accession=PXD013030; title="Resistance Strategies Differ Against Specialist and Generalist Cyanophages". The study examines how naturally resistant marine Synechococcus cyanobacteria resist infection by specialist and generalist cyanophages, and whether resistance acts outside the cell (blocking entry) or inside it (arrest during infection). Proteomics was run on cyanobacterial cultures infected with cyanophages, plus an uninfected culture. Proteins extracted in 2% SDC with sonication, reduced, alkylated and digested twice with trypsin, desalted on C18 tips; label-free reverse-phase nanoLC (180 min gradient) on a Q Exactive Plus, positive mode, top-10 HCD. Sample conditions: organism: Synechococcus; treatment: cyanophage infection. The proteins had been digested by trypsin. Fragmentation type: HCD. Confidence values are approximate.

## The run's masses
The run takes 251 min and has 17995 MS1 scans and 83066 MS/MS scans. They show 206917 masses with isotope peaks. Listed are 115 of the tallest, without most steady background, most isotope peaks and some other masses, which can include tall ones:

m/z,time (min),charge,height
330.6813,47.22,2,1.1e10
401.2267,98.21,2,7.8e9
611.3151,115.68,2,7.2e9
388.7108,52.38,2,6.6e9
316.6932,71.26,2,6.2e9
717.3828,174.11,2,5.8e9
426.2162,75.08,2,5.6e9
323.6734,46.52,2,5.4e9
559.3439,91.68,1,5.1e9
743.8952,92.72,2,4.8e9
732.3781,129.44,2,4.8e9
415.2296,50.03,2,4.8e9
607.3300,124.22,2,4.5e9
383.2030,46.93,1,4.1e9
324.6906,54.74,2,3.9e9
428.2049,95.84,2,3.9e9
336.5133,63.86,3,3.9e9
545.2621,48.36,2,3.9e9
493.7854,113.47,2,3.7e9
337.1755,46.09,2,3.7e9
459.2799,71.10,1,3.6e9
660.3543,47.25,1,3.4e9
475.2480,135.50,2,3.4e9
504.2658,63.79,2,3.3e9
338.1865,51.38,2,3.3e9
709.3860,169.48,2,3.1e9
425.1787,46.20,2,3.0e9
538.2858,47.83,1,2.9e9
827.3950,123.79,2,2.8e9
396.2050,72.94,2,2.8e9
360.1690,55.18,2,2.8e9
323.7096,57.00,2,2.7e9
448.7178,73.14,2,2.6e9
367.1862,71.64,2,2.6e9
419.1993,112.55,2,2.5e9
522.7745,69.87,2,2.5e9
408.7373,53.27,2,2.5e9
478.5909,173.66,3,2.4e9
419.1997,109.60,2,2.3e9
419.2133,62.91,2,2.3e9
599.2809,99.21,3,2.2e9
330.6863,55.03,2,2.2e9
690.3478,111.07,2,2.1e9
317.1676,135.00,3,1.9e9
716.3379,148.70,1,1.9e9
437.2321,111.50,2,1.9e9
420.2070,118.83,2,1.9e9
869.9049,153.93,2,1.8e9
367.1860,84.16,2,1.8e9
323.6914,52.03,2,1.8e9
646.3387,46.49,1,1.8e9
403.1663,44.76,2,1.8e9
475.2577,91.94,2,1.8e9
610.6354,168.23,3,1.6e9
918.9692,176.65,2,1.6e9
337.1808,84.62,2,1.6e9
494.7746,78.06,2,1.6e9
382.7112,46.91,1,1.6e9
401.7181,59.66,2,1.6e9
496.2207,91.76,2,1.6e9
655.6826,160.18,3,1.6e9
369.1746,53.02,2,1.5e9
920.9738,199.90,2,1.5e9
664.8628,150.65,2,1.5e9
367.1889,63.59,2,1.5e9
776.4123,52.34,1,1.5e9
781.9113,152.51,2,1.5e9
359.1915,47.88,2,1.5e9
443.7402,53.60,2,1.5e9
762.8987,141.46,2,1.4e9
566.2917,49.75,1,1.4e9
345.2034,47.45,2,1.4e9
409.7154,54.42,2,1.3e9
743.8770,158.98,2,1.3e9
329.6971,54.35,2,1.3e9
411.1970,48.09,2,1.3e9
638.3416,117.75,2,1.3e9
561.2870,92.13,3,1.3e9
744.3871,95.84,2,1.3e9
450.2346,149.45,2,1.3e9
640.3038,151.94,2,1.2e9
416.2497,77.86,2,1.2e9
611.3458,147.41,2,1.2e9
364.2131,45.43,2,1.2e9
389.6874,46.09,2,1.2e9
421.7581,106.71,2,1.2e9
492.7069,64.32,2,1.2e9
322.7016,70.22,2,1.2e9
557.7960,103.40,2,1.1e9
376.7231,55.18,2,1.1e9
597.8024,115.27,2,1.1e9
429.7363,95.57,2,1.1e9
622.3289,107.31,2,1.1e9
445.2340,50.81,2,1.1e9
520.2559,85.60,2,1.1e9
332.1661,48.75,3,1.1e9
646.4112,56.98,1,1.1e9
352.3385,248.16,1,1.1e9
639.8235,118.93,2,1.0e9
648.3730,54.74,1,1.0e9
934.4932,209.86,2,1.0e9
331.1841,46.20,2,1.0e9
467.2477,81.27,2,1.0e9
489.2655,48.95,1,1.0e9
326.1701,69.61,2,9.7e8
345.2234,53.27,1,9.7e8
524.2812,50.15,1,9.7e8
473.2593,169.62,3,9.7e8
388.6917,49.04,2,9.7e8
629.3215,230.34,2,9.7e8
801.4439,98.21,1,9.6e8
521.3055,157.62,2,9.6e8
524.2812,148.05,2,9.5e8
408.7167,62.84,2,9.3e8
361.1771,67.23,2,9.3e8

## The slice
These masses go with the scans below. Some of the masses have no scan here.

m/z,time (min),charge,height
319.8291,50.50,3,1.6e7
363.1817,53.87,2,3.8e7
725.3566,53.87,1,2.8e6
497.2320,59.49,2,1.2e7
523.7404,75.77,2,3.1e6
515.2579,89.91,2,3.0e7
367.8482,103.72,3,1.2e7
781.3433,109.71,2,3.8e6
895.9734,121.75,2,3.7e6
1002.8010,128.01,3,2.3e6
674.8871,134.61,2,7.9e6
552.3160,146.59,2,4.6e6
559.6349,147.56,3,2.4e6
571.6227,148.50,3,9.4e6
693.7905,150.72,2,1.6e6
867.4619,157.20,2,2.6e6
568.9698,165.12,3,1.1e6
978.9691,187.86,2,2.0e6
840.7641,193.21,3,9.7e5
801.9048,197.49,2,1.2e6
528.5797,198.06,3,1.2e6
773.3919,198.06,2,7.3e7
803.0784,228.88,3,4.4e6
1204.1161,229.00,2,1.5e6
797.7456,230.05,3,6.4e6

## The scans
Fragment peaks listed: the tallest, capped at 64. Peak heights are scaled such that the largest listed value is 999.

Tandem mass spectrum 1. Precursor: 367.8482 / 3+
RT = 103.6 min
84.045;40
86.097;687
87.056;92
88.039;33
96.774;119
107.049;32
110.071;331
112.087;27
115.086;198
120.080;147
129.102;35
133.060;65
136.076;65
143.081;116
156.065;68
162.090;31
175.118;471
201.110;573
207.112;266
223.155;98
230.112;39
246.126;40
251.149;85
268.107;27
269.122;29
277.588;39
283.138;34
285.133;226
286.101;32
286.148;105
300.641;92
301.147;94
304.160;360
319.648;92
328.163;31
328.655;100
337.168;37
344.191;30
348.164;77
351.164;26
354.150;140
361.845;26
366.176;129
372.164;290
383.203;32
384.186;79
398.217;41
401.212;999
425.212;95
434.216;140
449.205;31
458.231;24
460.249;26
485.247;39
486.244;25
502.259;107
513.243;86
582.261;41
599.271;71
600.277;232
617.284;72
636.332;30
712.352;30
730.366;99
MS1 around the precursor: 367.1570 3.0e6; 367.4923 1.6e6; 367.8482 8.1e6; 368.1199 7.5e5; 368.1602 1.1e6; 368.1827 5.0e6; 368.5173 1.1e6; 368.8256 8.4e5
Fragment assignments: 84.045 is E-18 immonium; 86.097 is L/I immonium; 88.039 is D immonium; 110.071 is H immonium; 112.087 is R-17 immonium; 120.080 is F immonium; 175.118 is y1; 201.110 is y3(2+); 207.112 is a2; 223.155 is HI-28 internal; 251.149 is HI internal; 285.133 is FH internal; 286.148 is y2-18; 300.641 is b5(2+); 304.160 is y2; 351.164 is b6(2+); 354.150 is b3-18; 361.845 is parent-18(3+); 366.176 is HID internal; 372.164 is b3; 383.203 is y3-18; 384.186 is y3-17; 398.217 is FHI internal; 401.212 is y3; 425.212 is y7-18(2+); 434.216 is y7(2+); 485.247 is b4; 502.259 is y4; 513.243 is FHID internal; 582.261 is b5-18; 599.271 is y5-18; 600.277 is b5; 617.284 is y5; 712.352 is y6-18; 730.366 is y6
Peptide call: SFHIDTPER
Reliability: almost certain

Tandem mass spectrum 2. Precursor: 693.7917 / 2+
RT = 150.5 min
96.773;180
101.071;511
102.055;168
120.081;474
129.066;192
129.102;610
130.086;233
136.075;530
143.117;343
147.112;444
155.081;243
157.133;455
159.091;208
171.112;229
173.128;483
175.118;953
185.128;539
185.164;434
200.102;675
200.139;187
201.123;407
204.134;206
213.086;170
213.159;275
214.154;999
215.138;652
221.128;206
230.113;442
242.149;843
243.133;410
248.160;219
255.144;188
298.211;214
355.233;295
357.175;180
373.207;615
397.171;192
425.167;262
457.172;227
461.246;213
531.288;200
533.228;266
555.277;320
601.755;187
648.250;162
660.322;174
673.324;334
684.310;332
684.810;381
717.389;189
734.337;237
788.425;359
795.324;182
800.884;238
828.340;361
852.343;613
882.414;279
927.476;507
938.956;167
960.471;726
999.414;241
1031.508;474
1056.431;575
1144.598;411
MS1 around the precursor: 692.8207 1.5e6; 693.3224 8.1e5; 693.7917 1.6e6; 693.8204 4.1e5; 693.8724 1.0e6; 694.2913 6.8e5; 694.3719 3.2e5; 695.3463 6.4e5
Fragment assignments: 101.071 is a2; 120.081 is F immonium; 129.066 is b2; 175.118 is y1; 200.102 is b3; 533.228 is y5; 648.250 is y6; 795.324 is y7; 852.343 is y8; 999.414 is y9; 1056.431 is y10
Peptide call: GAAMGFGFDGDADR
Reliability: almost certain

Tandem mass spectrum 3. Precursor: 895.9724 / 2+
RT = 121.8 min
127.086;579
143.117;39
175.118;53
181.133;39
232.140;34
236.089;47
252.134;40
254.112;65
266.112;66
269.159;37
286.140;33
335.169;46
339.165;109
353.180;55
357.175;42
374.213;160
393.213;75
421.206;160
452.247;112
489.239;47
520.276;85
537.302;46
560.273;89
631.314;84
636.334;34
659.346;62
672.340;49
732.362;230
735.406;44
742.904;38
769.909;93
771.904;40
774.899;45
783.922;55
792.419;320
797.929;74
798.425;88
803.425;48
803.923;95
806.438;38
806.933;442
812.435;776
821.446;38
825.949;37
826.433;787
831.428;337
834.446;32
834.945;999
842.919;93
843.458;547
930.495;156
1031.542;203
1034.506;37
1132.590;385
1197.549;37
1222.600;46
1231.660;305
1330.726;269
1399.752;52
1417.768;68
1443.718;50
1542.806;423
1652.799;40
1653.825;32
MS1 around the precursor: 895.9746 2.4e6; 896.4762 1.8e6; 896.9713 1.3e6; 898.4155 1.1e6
Fragment assignments: 175.118 is y1; 232.140 is y2; 374.213 is y4; 489.239 is y5; 560.273 is b4; 631.314 is y7; 659.346 is b5; 732.362 is y8; 821.446 is y16-18(2+); 831.428 is y9; 930.495 is y10; 1031.542 is y11; 1132.590 is y12; 1231.660 is b11; 1330.726 is y14; 1399.752 is y15-18; 1417.768 is y15
Peptide call: MK(glut)SVVTTVVTAADAAGR
Reliability: less likely

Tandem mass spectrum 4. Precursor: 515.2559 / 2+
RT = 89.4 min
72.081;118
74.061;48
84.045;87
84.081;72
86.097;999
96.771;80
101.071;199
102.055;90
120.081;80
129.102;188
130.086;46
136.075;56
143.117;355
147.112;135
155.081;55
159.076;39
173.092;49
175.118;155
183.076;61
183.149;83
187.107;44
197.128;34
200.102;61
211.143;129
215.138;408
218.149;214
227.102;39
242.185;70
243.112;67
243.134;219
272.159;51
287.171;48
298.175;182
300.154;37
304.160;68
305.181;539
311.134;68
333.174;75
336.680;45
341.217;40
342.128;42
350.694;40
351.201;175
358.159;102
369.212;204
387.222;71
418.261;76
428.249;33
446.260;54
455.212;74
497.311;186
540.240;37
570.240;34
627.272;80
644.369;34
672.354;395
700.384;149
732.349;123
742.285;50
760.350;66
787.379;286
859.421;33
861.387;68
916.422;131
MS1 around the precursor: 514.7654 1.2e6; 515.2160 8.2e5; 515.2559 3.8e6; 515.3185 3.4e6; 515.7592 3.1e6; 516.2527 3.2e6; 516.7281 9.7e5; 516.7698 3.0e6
Fragment assignments: 84.045 is E-18 immonium; 84.081 is K-17 immonium; 86.097 is L/I immonium; 102.055 is E immonium; 129.102 is y1-18; 130.086 is y1-17; 147.112 is y1; 215.138 is a2; 218.149 is y2; 227.102 is PE internal; 243.134 is b2; 300.154 is IDA internal; 333.174 is y3; 336.680 is y6(2+); 342.128 is EDP internal; 358.159 is b3; 428.249 is y4-18; 446.260 is y4; 455.212 is b4; 672.354 is y6; 787.379 is y7; 916.422 is y8
Peptide call: IEDPEIDAK
Reliability: almost certain

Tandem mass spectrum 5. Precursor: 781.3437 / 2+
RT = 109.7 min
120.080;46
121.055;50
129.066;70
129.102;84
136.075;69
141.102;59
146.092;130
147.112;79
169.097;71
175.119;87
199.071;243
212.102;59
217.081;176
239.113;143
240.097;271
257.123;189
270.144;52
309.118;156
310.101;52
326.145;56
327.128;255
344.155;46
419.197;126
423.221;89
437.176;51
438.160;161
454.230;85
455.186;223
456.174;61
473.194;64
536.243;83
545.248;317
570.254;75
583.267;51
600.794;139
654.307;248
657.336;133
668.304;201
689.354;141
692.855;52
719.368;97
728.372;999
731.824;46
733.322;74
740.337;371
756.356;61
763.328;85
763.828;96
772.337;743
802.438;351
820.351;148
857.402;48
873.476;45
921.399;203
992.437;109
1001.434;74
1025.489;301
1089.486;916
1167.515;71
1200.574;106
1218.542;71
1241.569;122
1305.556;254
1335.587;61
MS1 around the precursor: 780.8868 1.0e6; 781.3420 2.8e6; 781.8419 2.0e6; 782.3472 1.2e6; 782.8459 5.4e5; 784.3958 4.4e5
Fragment assignments: 120.080 is F immonium; 129.102 is y1-18; 136.075 is Y immonium; 141.102 is PA-28 internal; 147.112 is y1; 169.097 is PA internal; 199.071 is SE-18 internal; 217.081 is SE internal; 239.113 is b2-18; 240.097 is b2-17; 257.123 is b2; 270.144 is PAT internal; 326.145 is b3-18; 327.128 is b3-17; 344.155 is b3; 423.221 is y3; 455.186 is b4-18; 456.174 is b4-17; 473.194 is b4; 536.243 is y9-18(2+); 545.248 is y9(2+); 570.254 is b5; 733.322 is y5; 756.356 is y6-64; 772.337 is parent-18(2+); 820.351 is y6; 857.402 is y7-64; 921.399 is y7; 992.437 is b9; 1025.489 is y9-64; 1089.486 is y9; 1218.542 is y10; 1241.569 is y11-64; 1305.556 is y11
Peptide call: QQSEPATSYM(ox)FEK
Reliability: almost certain

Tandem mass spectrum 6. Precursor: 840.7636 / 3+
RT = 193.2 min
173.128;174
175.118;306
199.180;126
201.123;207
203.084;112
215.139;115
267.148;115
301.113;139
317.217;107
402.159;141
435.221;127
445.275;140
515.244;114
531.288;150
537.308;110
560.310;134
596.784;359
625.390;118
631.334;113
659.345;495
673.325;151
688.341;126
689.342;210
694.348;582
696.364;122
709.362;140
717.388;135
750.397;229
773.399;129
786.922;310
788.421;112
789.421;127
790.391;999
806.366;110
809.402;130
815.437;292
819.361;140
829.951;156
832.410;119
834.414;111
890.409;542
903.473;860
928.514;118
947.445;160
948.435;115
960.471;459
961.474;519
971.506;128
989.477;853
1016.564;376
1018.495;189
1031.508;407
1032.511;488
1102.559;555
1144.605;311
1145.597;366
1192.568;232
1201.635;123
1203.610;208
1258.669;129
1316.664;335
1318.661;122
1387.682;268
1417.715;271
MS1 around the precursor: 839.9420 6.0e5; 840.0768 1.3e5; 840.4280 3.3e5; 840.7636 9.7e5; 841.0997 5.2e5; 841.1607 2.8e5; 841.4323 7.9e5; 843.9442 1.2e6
Fragment assignments: 203.084 is AM internal; 215.139 is LT internal; 301.113 is N(deam)GQ internal; 317.217 is y3; 402.159 is TN(deam)GQ internal; 445.275 is y4; 560.310 is y5; 688.341 is b6; 689.342 is y6; 709.362 is y13(2+); 790.391 is y7; 815.437 is y15(2+); 819.361 is b7; 834.414 is parent-18(3+); 890.409 is b8; 903.473 is y8; 989.477 is b9; 1016.564 is y9; 1102.559 is b10; 1144.605 is y10; 1201.635 is y11; 1203.610 is b11; 1316.664 is y12; 1417.715 is y13
Peptide call: KAMIEDMAVLTN(deam)GQLITEDQGLK selected as M+1
Reliability: highly likely

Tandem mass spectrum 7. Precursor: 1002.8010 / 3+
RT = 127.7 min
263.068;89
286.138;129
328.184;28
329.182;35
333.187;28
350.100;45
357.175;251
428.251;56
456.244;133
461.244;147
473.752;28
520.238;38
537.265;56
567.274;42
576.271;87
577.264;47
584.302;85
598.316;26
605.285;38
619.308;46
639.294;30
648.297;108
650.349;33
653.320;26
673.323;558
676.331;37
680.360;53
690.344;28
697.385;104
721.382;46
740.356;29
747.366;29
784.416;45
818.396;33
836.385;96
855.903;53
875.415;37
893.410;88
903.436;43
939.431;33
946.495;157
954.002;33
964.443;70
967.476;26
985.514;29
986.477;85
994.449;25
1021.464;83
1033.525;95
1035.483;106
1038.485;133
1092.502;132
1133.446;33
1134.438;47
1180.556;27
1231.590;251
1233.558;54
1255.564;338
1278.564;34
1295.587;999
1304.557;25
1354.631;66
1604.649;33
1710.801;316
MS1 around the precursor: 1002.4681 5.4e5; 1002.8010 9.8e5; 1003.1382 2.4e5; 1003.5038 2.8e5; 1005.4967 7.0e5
Fragment assignments: nothing assigned
Peptide call: no reliable match

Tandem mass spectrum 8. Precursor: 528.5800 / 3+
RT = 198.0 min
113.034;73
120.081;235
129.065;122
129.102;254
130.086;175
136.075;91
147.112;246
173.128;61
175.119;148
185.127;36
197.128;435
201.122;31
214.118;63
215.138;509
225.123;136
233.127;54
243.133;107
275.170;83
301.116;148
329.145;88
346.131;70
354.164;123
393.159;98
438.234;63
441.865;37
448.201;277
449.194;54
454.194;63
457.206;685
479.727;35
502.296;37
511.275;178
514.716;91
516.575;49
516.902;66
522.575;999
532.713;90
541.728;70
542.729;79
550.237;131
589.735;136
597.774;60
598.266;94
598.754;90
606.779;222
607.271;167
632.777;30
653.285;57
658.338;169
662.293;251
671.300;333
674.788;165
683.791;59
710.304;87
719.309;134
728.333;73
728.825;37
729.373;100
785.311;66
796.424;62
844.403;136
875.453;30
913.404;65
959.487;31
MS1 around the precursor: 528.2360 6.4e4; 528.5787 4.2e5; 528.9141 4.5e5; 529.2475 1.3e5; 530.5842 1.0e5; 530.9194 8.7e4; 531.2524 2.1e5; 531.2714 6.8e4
Fragment assignments: 120.081 is F immonium; 129.065 is GA internal; 129.102 is y1-18; 130.086 is y1-17; 147.112 is y1; 185.127 is LA internal; 201.122 is y2-17; 215.138 is a2; 225.123 is b2-18; 243.133 is b2; 275.170 is y3; 354.164 is b3-18; 438.234 is y8(2+); 502.296 is y5; 514.716 is y9(2+); 522.575 is parent-18(3+); 541.728 is y10-17(2+); 550.237 is y10(2+); 597.774 is y11-18(2+); 598.266 is y11-17(2+); 606.779 is y11(2+); 662.293 is y12-18(2+); 671.300 is y12(2+); 875.453 is y8
Peptide call: EIELADPFENIGAK + a calcium ion in place of two protons (+37.947 Da) (site open)
Reliability: highly likely

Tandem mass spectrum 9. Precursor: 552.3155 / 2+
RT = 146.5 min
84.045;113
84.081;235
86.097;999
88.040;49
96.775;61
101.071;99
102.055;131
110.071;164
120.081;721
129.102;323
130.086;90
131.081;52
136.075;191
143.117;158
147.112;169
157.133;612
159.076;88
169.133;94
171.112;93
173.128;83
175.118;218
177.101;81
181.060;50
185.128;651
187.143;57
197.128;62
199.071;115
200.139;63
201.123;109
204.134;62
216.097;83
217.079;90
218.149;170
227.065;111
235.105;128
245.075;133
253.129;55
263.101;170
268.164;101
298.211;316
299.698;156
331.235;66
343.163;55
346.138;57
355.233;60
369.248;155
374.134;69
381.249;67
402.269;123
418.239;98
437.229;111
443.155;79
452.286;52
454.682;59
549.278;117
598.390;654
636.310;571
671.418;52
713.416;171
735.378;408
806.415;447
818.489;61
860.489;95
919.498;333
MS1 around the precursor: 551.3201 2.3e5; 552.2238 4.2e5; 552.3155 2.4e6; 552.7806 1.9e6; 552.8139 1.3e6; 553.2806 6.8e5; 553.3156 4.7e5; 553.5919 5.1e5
Fragment assignments: 86.097 is L/I immonium; 143.117 is AV-28 internal; 157.133 is a2; 171.112 is AV internal; 175.118 is y1; 185.128 is b2; 298.211 is b3; 369.248 is b4; 418.239 is y4; 549.278 is y5; 636.310 is y6; 735.378 is y7; 806.415 is y8; 919.498 is y9
Peptide call: AILAVSMATAR
Reliability: almost certain

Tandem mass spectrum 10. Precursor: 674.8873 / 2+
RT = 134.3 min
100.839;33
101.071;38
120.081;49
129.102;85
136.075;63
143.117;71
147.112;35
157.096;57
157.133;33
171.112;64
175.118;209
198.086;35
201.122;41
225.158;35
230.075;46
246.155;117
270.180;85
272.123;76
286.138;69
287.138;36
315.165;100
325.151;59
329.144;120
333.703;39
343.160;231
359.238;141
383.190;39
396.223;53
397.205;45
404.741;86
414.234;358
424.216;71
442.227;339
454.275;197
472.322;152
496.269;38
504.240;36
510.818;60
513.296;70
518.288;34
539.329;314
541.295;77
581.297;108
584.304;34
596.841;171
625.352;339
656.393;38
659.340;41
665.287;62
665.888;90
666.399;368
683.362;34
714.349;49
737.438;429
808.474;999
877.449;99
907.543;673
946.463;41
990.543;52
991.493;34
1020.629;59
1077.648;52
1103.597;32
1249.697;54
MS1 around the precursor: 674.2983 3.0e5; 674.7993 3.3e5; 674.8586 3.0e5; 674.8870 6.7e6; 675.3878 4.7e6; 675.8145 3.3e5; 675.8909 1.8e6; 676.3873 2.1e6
Fragment assignments: nothing assigned
Peptide call: no peptide assigned

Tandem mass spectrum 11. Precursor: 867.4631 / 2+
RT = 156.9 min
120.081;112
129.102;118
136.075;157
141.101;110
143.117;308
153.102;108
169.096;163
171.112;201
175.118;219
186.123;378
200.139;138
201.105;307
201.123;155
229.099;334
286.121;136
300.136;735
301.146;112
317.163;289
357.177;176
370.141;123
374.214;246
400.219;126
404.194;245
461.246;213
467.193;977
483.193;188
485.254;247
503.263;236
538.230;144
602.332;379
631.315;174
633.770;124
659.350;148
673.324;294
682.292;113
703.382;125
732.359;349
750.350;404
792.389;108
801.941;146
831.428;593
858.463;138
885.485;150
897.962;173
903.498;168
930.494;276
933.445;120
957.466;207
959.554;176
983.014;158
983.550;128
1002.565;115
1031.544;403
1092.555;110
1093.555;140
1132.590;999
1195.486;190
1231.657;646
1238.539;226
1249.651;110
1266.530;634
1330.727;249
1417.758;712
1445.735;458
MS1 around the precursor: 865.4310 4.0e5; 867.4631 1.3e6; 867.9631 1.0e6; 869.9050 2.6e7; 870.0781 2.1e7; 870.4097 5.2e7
Fragment assignments: 175.118 is y1; 201.123 is VT internal; 300.136 is b2-17; 317.163 is b2; 374.214 is y4; 404.194 is b3; 485.254 is b4-18; 503.263 is b4; 602.332 is b5; 631.315 is y7; 703.382 is b6; 732.359 is y8; 801.941 is y16(2+); 831.428 is y9; 858.463 is parent-18(2+); 885.485 is b8-18; 903.498 is b8; 930.494 is y10; 1002.565 is b9; 1031.544 is y11; 1132.590 is y12; 1231.657 is y13; 1330.727 is y14; 1417.758 is y15
Peptide call: MK(cam)SVVTTVVTAADAAGR
Reliability: more likely than not

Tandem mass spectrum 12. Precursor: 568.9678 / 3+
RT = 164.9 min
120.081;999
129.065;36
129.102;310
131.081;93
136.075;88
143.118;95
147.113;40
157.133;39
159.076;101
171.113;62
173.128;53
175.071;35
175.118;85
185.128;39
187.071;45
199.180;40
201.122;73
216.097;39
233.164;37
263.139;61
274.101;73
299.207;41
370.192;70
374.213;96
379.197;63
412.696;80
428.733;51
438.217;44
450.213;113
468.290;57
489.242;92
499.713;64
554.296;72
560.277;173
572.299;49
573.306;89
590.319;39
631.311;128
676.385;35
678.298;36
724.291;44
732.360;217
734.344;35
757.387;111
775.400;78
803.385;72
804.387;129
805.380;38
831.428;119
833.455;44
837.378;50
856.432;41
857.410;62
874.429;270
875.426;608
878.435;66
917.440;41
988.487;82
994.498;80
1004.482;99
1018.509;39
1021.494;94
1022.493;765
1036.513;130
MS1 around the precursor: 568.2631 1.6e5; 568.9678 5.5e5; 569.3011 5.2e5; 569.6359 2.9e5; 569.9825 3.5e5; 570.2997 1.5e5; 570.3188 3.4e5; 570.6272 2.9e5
Fragment assignments: 175.118 is y1; 374.213 is y4; 379.197 is b7-18(2+); 428.733 is b8-18(2+); 489.242 is y5; 560.277 is y6; 573.306 is b5; 631.311 is y7; 732.360 is y8; 757.387 is b7-18; 775.400 is b7; 831.428 is y9
Peptide call: MKS(fo)VVTTVVTAADAAGR
Reliability: less likely
Not ruled out: (fo)-MKSVVTTVVTAADAAGR (less likely); MK(fo)SVVTTVVTAADAAGR (less likely)
The peaks do not settle the modification site.

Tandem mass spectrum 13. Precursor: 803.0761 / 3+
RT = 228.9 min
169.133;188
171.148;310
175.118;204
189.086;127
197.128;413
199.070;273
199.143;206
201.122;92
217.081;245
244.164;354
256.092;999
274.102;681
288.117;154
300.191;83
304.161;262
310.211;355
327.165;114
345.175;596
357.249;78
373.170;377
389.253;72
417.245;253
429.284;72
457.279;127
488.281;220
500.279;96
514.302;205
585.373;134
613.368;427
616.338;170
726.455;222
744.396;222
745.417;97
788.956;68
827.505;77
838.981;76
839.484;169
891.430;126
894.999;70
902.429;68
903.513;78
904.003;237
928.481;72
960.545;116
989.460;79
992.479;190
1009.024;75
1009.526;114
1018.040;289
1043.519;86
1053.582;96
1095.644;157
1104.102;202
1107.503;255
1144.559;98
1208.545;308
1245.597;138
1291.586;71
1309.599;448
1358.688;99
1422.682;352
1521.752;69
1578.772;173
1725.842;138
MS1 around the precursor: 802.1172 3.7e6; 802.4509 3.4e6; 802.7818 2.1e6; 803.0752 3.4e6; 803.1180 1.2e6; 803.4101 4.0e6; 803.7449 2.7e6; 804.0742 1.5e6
Fragment assignments: 169.133 is VP-28 internal; 175.118 is y1; 189.086 is a2; 197.128 is VP internal; 199.070 is b2-18; 217.081 is b2; 256.092 is b3-18; 274.102 is b3; 304.161 is y2; 310.211 is PVI internal; 345.175 is a4; 373.170 is b4; 417.245 is y3; 457.279 is PVIF internal; 488.281 is y4; 514.302 is PVIFG internal; 613.368 is PVIFGV internal; 616.338 is y5; 744.396 is y6; 891.430 is y7; 928.481 is y8-64; 992.479 is y8; 1009.024 is y18-18(2+); 1009.526 is y18-18(2+) 13C; 1107.503 is y9; 1144.559 is y10-64; 1208.545 is y10; 1245.597 is y11-64; 1291.586 is y11-18; 1309.599 is y11; 1358.688 is y12-64; 1422.682 is y12; 1521.752 is y13; 1578.772 is y14; 1725.842 is y15
Peptide call: DTGVPVIFGVLTTDTM(ox)QQALER
Reliability: more likely than not
Not ruled out: ESGVPVIFGVLTTDTM(ox)QQALER (less likely)
The evidence is split between these peptides.

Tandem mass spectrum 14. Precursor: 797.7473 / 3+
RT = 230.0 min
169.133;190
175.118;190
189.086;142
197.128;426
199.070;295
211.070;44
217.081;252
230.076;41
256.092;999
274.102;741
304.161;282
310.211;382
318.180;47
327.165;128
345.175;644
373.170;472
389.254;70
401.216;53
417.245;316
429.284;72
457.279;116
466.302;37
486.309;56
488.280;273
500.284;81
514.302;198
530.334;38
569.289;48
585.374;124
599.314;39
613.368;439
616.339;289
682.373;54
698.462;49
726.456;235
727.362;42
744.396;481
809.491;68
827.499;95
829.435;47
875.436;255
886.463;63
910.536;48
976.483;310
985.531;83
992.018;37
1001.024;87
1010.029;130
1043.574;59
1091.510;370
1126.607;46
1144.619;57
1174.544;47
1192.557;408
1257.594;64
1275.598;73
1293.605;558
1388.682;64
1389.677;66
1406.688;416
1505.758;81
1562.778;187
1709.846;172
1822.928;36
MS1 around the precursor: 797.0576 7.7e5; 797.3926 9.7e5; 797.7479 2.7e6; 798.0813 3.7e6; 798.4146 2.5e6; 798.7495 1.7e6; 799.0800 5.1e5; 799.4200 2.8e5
Fragment assignments: 169.133 is VP-28 internal; 175.118 is y1; 189.086 is a2; 197.128 is VP internal; 199.070 is b2-18; 217.081 is b2; 256.092 is b3-18; 274.102 is b3; 304.161 is y2; 310.211 is PVI internal; 318.180 is IFG internal; 345.175 is a4; 373.170 is b4; 417.245 is y3; 457.279 is PVIF internal; 488.280 is y4; 514.302 is PVIFG internal; 569.289 is b6; 599.314 is y5-17; 613.368 is PVIFGV internal; 616.339 is y5; 682.373 is b7; 744.396 is y6; 829.435 is b8; 875.436 is y7; 886.463 is b9; 976.483 is y8; 985.531 is b10; 1001.024 is y18-18(2+); 1010.029 is y18(2+); 1091.510 is y9; 1174.544 is y10-18; 1192.557 is y10; 1275.598 is y11-18; 1293.605 is y11; 1388.682 is y12-18; 1389.677 is y12-18 13C; 1406.688 is y12; 1505.758 is y13; 1562.778 is y14; 1709.846 is y15; 1822.928 is y16
Peptide call: DTGVPVIFGVLTTDTMQQALER
Reliability: more likely than not
Not ruled out: ESGVPVIFGVLTTDTMQQALER (less likely)
The evidence is split between these peptides.

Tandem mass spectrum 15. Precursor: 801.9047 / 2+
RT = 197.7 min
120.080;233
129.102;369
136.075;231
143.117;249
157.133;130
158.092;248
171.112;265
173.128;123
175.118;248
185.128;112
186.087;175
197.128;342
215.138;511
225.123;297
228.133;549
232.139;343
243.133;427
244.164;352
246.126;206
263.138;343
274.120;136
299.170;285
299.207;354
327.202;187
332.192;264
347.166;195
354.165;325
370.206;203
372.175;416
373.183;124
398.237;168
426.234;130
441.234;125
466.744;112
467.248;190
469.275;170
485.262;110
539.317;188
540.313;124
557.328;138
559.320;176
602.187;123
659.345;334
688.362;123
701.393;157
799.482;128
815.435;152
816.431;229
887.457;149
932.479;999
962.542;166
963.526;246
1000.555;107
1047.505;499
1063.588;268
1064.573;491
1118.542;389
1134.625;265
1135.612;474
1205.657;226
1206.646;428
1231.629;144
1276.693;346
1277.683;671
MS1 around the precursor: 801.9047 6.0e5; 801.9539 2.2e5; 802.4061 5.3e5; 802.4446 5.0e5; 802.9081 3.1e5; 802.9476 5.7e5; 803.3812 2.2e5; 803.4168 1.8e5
Fragment assignments: nothing assigned
Peptide call: unidentified

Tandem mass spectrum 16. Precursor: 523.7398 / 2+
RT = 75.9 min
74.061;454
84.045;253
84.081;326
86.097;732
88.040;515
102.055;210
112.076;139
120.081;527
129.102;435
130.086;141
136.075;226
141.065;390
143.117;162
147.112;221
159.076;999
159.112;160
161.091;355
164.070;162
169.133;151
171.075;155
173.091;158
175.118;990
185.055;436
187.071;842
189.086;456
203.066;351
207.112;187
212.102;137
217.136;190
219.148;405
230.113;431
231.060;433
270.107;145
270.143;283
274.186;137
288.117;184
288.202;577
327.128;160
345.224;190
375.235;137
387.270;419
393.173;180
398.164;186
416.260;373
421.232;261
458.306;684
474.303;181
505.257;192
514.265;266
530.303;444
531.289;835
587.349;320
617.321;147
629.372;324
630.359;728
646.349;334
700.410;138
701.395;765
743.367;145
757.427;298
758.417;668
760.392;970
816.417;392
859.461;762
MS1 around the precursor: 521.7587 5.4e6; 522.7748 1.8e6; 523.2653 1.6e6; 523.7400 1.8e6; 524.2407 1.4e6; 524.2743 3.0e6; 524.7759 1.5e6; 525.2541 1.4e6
Fragment assignments: 84.045 is E-18 immonium; 86.097 is L/I immonium; 88.040 is a1; 102.055 is E immonium; 175.118 is y1; 203.066 is a2; 231.060 is b2; 288.202 is y2; 387.270 is y3; 458.306 is y4; 587.349 is y5; 701.395 is y6; 816.417 is y7
Peptide call: DDDNEAVIR
Reliability: almost certain
Apparently also in the isolation window: GETGAVNAAVR, 2+, precursor 522.77. Ions: 187.071 is b2; 274.186 is y2; 288.117 is b3; 345.224 is y3; 416.260 is y4; 530.303 is y5; 629.372 is y6; 700.410 is y7; 757.427 is y8

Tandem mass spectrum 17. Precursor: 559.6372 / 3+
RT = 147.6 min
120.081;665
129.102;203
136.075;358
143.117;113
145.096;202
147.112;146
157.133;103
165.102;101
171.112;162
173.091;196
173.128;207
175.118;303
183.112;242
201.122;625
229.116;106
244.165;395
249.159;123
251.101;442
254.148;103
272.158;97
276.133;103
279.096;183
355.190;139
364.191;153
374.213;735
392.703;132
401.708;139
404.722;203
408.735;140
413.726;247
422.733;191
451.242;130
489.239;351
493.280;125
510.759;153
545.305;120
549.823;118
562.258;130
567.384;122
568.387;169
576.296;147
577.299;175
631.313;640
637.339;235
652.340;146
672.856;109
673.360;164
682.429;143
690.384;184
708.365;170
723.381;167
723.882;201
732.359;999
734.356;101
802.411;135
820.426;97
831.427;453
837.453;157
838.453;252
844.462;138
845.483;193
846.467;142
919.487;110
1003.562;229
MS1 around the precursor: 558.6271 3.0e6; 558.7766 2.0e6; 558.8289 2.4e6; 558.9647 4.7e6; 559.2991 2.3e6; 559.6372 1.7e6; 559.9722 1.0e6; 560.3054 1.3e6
Fragment assignments: 175.118 is y1; 254.148 is VTA-18 internal; 272.158 is VTA internal; 374.213 is y4; 489.239 is y5; 545.305 is b5; 631.313 is y7; 652.340 is b13(2+); 723.381 is b15(2+); 723.882 is b15(2+) 13C; 732.359 is y8; 831.427 is y9; 846.467 is b8
Peptide call: MKSVVTTVVTAADAAGR
Reliability: almost certain

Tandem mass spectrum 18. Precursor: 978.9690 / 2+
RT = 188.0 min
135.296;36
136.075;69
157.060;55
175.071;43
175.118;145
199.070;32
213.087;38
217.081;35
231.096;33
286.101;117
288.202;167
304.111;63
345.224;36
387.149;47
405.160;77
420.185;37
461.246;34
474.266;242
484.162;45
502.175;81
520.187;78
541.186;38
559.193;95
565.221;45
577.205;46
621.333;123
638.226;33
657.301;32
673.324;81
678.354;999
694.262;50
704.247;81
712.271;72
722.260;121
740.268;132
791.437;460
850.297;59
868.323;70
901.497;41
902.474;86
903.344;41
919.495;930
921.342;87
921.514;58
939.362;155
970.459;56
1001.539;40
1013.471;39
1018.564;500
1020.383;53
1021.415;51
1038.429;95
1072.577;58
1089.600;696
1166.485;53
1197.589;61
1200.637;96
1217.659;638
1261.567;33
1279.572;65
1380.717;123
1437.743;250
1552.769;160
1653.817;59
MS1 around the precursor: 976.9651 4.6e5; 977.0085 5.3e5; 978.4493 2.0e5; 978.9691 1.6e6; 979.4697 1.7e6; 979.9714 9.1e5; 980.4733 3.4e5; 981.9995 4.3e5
Fragment assignments: 136.075 is Y immonium; 157.060 is b2-18; 175.071 is b2; 175.118 is y1; 199.070 is SE-18 internal; 213.087 is ET-18 internal; 217.081 is SE internal; 231.096 is ET internal; 286.101 is b3-18; 288.202 is y2; 304.111 is b3; 387.149 is b4-18; 405.160 is b4; 420.185 is GYQA internal; 474.266 is y4; 502.175 is b5-18; 520.187 is b5; 559.193 is b6-18; 577.205 is b6; 621.333 is y5; 678.354 is y6; 712.271 is a7; 722.260 is b7-18; 740.268 is b7; 791.437 is y7; 868.323 is b8; 902.474 is y8-17; 919.495 is y8; 939.362 is b9; 970.459 is parent-17(2+); 1001.539 is y9-17; 1018.564 is y9; 1021.415 is b10-17; 1038.429 is b10; 1072.577 is y10-17; 1089.600 is y10; 1166.485 is b11; 1200.637 is y11-17; 1217.659 is y11; 1261.567 is b12-18; 1279.572 is b12; 1380.717 is y12; 1437.743 is y13; 1552.769 is y14; 1653.817 is y15
Peptide call: SSETDGYQAVQIGFGEIR
Reliability: almost certain

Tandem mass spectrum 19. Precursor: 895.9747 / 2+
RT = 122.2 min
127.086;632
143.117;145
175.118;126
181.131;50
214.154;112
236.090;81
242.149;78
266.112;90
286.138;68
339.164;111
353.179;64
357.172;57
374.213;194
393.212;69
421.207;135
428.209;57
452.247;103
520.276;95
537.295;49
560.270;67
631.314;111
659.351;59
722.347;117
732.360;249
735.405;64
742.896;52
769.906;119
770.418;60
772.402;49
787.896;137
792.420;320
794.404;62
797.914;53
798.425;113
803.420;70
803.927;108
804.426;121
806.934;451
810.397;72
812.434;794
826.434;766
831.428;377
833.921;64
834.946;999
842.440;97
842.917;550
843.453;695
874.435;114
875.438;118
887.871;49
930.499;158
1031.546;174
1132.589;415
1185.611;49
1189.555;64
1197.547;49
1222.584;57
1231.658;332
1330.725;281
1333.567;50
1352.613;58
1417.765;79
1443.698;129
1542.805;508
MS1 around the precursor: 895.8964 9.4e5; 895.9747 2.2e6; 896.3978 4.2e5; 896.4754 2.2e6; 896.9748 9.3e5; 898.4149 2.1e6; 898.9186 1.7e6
Compared with scan 17, this peptide measures about 114.05 Da heavier. Recurring here: that scan's y1, y4, y7, y8 and y9.
Fragment assignments: 175.118 is y1; 374.213 is y4; 560.270 is b4; 631.314 is y7; 732.360 is y8; 831.428 is y9; 930.499 is y10; 1031.546 is y11; 1132.589 is y12; 1231.658 is b11; 1330.725 is y14; 1417.765 is y15
Peptide call: MK(glut)SVVTTVVTAADAAGR
Reliability: more likely than not

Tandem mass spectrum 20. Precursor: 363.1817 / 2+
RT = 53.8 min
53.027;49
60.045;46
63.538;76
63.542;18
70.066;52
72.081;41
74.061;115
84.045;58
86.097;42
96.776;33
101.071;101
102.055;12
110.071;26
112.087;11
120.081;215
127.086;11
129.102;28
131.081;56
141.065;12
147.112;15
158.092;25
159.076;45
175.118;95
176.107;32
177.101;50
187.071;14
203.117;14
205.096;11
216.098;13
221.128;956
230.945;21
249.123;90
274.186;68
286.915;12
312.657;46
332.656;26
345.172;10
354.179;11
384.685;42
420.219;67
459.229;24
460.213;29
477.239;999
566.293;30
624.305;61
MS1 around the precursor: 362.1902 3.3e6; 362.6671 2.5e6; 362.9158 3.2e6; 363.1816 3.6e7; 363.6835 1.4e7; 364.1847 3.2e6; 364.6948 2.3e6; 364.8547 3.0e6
Fragment assignments: 60.045 is S immonium; 74.061 is a1; 112.087 is R-17 immonium; 120.081 is F immonium; 131.081 is GT-28 internal; 141.065 is GT-18 internal; 158.092 is y1-17; 159.076 is GT internal; 175.118 is y1; 177.101 is FG-28 internal; 205.096 is FG internal; 216.098 is GGT internal; 221.128 is a2; 249.123 is b2; 312.657 is y6(2+); 354.179 is parent-18(2+); 420.219 is y4; 459.229 is y5-18; 460.213 is y5-17; 477.239 is y5; 624.305 is y6
Peptide call: TFGGTSR
Reliability: highly likely

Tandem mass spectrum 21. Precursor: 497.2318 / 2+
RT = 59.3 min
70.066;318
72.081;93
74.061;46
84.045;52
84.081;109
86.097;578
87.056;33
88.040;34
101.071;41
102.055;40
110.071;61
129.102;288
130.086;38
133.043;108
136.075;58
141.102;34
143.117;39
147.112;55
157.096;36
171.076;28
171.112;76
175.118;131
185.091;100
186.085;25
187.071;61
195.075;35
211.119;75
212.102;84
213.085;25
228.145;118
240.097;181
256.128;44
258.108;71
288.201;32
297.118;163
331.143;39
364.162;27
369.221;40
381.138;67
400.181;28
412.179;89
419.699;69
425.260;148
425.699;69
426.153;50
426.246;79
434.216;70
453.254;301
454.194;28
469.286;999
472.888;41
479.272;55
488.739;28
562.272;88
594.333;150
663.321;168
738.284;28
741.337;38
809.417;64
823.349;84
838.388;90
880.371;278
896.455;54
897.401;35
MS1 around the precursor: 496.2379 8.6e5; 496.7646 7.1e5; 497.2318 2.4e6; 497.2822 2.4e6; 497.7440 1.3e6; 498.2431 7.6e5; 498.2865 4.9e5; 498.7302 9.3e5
Fragment assignments: 72.081 is V immonium; 74.061 is T immonium; 84.045 is Q-17 immonium; 86.097 is L/I immonium; 101.071 is Q immonium; 133.043 is C(cam) immonium; 143.117 is a2; 171.112 is b2; 175.118 is y1; 331.143 is b3; 412.179 is y6(2+); 434.216 is y3; 562.272 is y4; 663.321 is y5; 823.349 is y6; 880.371 is y7
Peptide call: IGC(cam)TQC(cam)VR
Reliability: almost certain

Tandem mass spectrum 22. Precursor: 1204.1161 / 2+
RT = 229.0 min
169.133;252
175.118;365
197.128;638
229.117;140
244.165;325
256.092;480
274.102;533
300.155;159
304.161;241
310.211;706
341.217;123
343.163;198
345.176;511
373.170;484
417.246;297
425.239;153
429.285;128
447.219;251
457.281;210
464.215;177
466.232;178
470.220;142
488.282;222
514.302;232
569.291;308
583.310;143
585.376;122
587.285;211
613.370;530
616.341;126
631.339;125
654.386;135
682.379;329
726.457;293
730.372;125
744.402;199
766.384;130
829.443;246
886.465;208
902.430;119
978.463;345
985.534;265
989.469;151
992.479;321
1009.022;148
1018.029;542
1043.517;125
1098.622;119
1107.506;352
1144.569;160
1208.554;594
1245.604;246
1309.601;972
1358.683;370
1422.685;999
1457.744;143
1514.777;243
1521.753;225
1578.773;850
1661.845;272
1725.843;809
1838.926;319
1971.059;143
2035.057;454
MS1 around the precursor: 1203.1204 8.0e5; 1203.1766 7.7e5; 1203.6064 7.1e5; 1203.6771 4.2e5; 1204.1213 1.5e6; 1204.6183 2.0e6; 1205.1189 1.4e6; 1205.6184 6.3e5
Fragment assignments: 169.133 is VP-28 internal; 175.118 is y1; 197.128 is VP internal; 256.092 is b3-18; 274.102 is b3; 304.161 is y2; 310.211 is PVI internal; 345.176 is a4; 373.170 is b4; 417.246 is y3; 457.281 is PVIF internal; 470.220 is b5; 488.282 is y4; 514.302 is PVIFG internal; 569.291 is b6; 613.370 is PVIFGV internal; 616.341 is y5; 682.379 is b7; 744.402 is y6; 829.443 is b8; 886.465 is b9; 985.534 is b10; 992.479 is y8; 1009.022 is y18-18(2+); 1018.029 is y18(2+); 1098.622 is b11; 1107.506 is y9; 1208.554 is y10; 1245.604 is y11-64; 1309.601 is y11; 1358.683 is y12-64; 1422.685 is y12; 1514.777 is y14-64; 1521.753 is y13; 1578.773 is y14; 1661.845 is y15-64; 1725.843 is y15; 1838.926 is y16; 1971.059 is y18-64; 2035.057 is y18
Peptide call: DTGVPVIFGVLTTDTM(ox)QQALER
Reliability: highly likely
Not ruled out: ESGVPVIFGVLTTDTM(ox)QQALER (less likely)
The evidence is split between these peptides.

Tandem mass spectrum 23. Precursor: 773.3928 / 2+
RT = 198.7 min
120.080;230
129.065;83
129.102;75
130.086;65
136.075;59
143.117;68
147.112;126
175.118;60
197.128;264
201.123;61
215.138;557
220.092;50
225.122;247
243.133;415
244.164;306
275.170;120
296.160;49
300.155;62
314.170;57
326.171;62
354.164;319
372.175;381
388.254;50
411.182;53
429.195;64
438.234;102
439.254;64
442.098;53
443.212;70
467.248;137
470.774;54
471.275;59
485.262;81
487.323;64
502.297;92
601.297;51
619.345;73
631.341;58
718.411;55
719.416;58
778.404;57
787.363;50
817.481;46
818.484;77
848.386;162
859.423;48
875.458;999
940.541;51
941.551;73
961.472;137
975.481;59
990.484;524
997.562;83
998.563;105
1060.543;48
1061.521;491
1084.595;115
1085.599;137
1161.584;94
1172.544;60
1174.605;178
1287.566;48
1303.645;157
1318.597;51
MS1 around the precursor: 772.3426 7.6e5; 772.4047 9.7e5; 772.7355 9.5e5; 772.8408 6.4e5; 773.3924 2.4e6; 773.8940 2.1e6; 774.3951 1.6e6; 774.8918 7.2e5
Relative to scan 8, this peptide measures about 37.95 Da lighter. The peaks in common include that scan's b2, y1, y3, y5, y8 and y8(2+).
Fragment assignments: 120.080 is F immonium; 129.065 is GA internal; 129.102 is y1-18; 130.086 is y1-17; 147.112 is y1; 201.123 is y2-17; 215.138 is a2; 225.122 is b2-18; 243.133 is b2; 275.170 is y3; 296.160 is ELA-18 internal; 300.155 is LAD internal; 314.170 is ELA internal; 354.164 is b3-18; 372.175 is b3; 388.254 is y4; 429.195 is ELAD internal; 438.234 is y8(2+); 467.248 is b4-18; 485.262 is b4; 502.297 is y5; 601.297 is PFENI internal; 631.341 is y6; 778.404 is y7; 875.458 is y8; 990.484 is y9; 1061.521 is y10; 1174.605 is y11; 1303.645 is y12
Peptide call: EIELADPFENIGAK
Reliability: almost certain

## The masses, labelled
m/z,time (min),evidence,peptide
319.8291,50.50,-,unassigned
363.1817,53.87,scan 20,TFGGTSR
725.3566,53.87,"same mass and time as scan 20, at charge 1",TFGGTSR
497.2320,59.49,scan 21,IGC(cam)TQC(cam)VR
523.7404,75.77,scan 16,DDDNEAVIR
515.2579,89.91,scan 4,IEDPEIDAK
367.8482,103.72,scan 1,SFHIDTPER
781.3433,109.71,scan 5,QQSEPATSYM(ox)FEK
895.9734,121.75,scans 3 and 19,MK(glut)SVVTTVVTAADAAGR (uncertain)
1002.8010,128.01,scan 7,unassigned
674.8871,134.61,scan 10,unassigned
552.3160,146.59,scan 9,AILAVSMATAR
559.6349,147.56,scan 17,MKSVVTTVVTAADAAGR
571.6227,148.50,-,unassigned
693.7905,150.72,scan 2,GAAMGFGFDGDADR
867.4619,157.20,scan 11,MK(cam)SVVTTVVTAADAAGR (uncertain)
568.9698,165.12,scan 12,MKS(fo)VVTTVVTAADAAGR (site uncertain)
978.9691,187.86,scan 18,SSETDGYQAVQIGFGEIR
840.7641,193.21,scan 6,KAMIEDMAVLTN(deam)GQLITEDQGLK selected as M+1
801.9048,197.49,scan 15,unassigned
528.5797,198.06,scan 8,EIELADPFENIGAK + a calcium ion in place of two protons (+37.947 Da) (site open)
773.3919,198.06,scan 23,EIELADPFENIGAK
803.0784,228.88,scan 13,DTGVPVIFGVLTTDTM(ox)QQALER (uncertain)
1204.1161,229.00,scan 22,DTGVPVIFGVLTTDTM(ox)QQALER
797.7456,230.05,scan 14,DTGVPVIFGVLTTDTMQQALER (uncertain)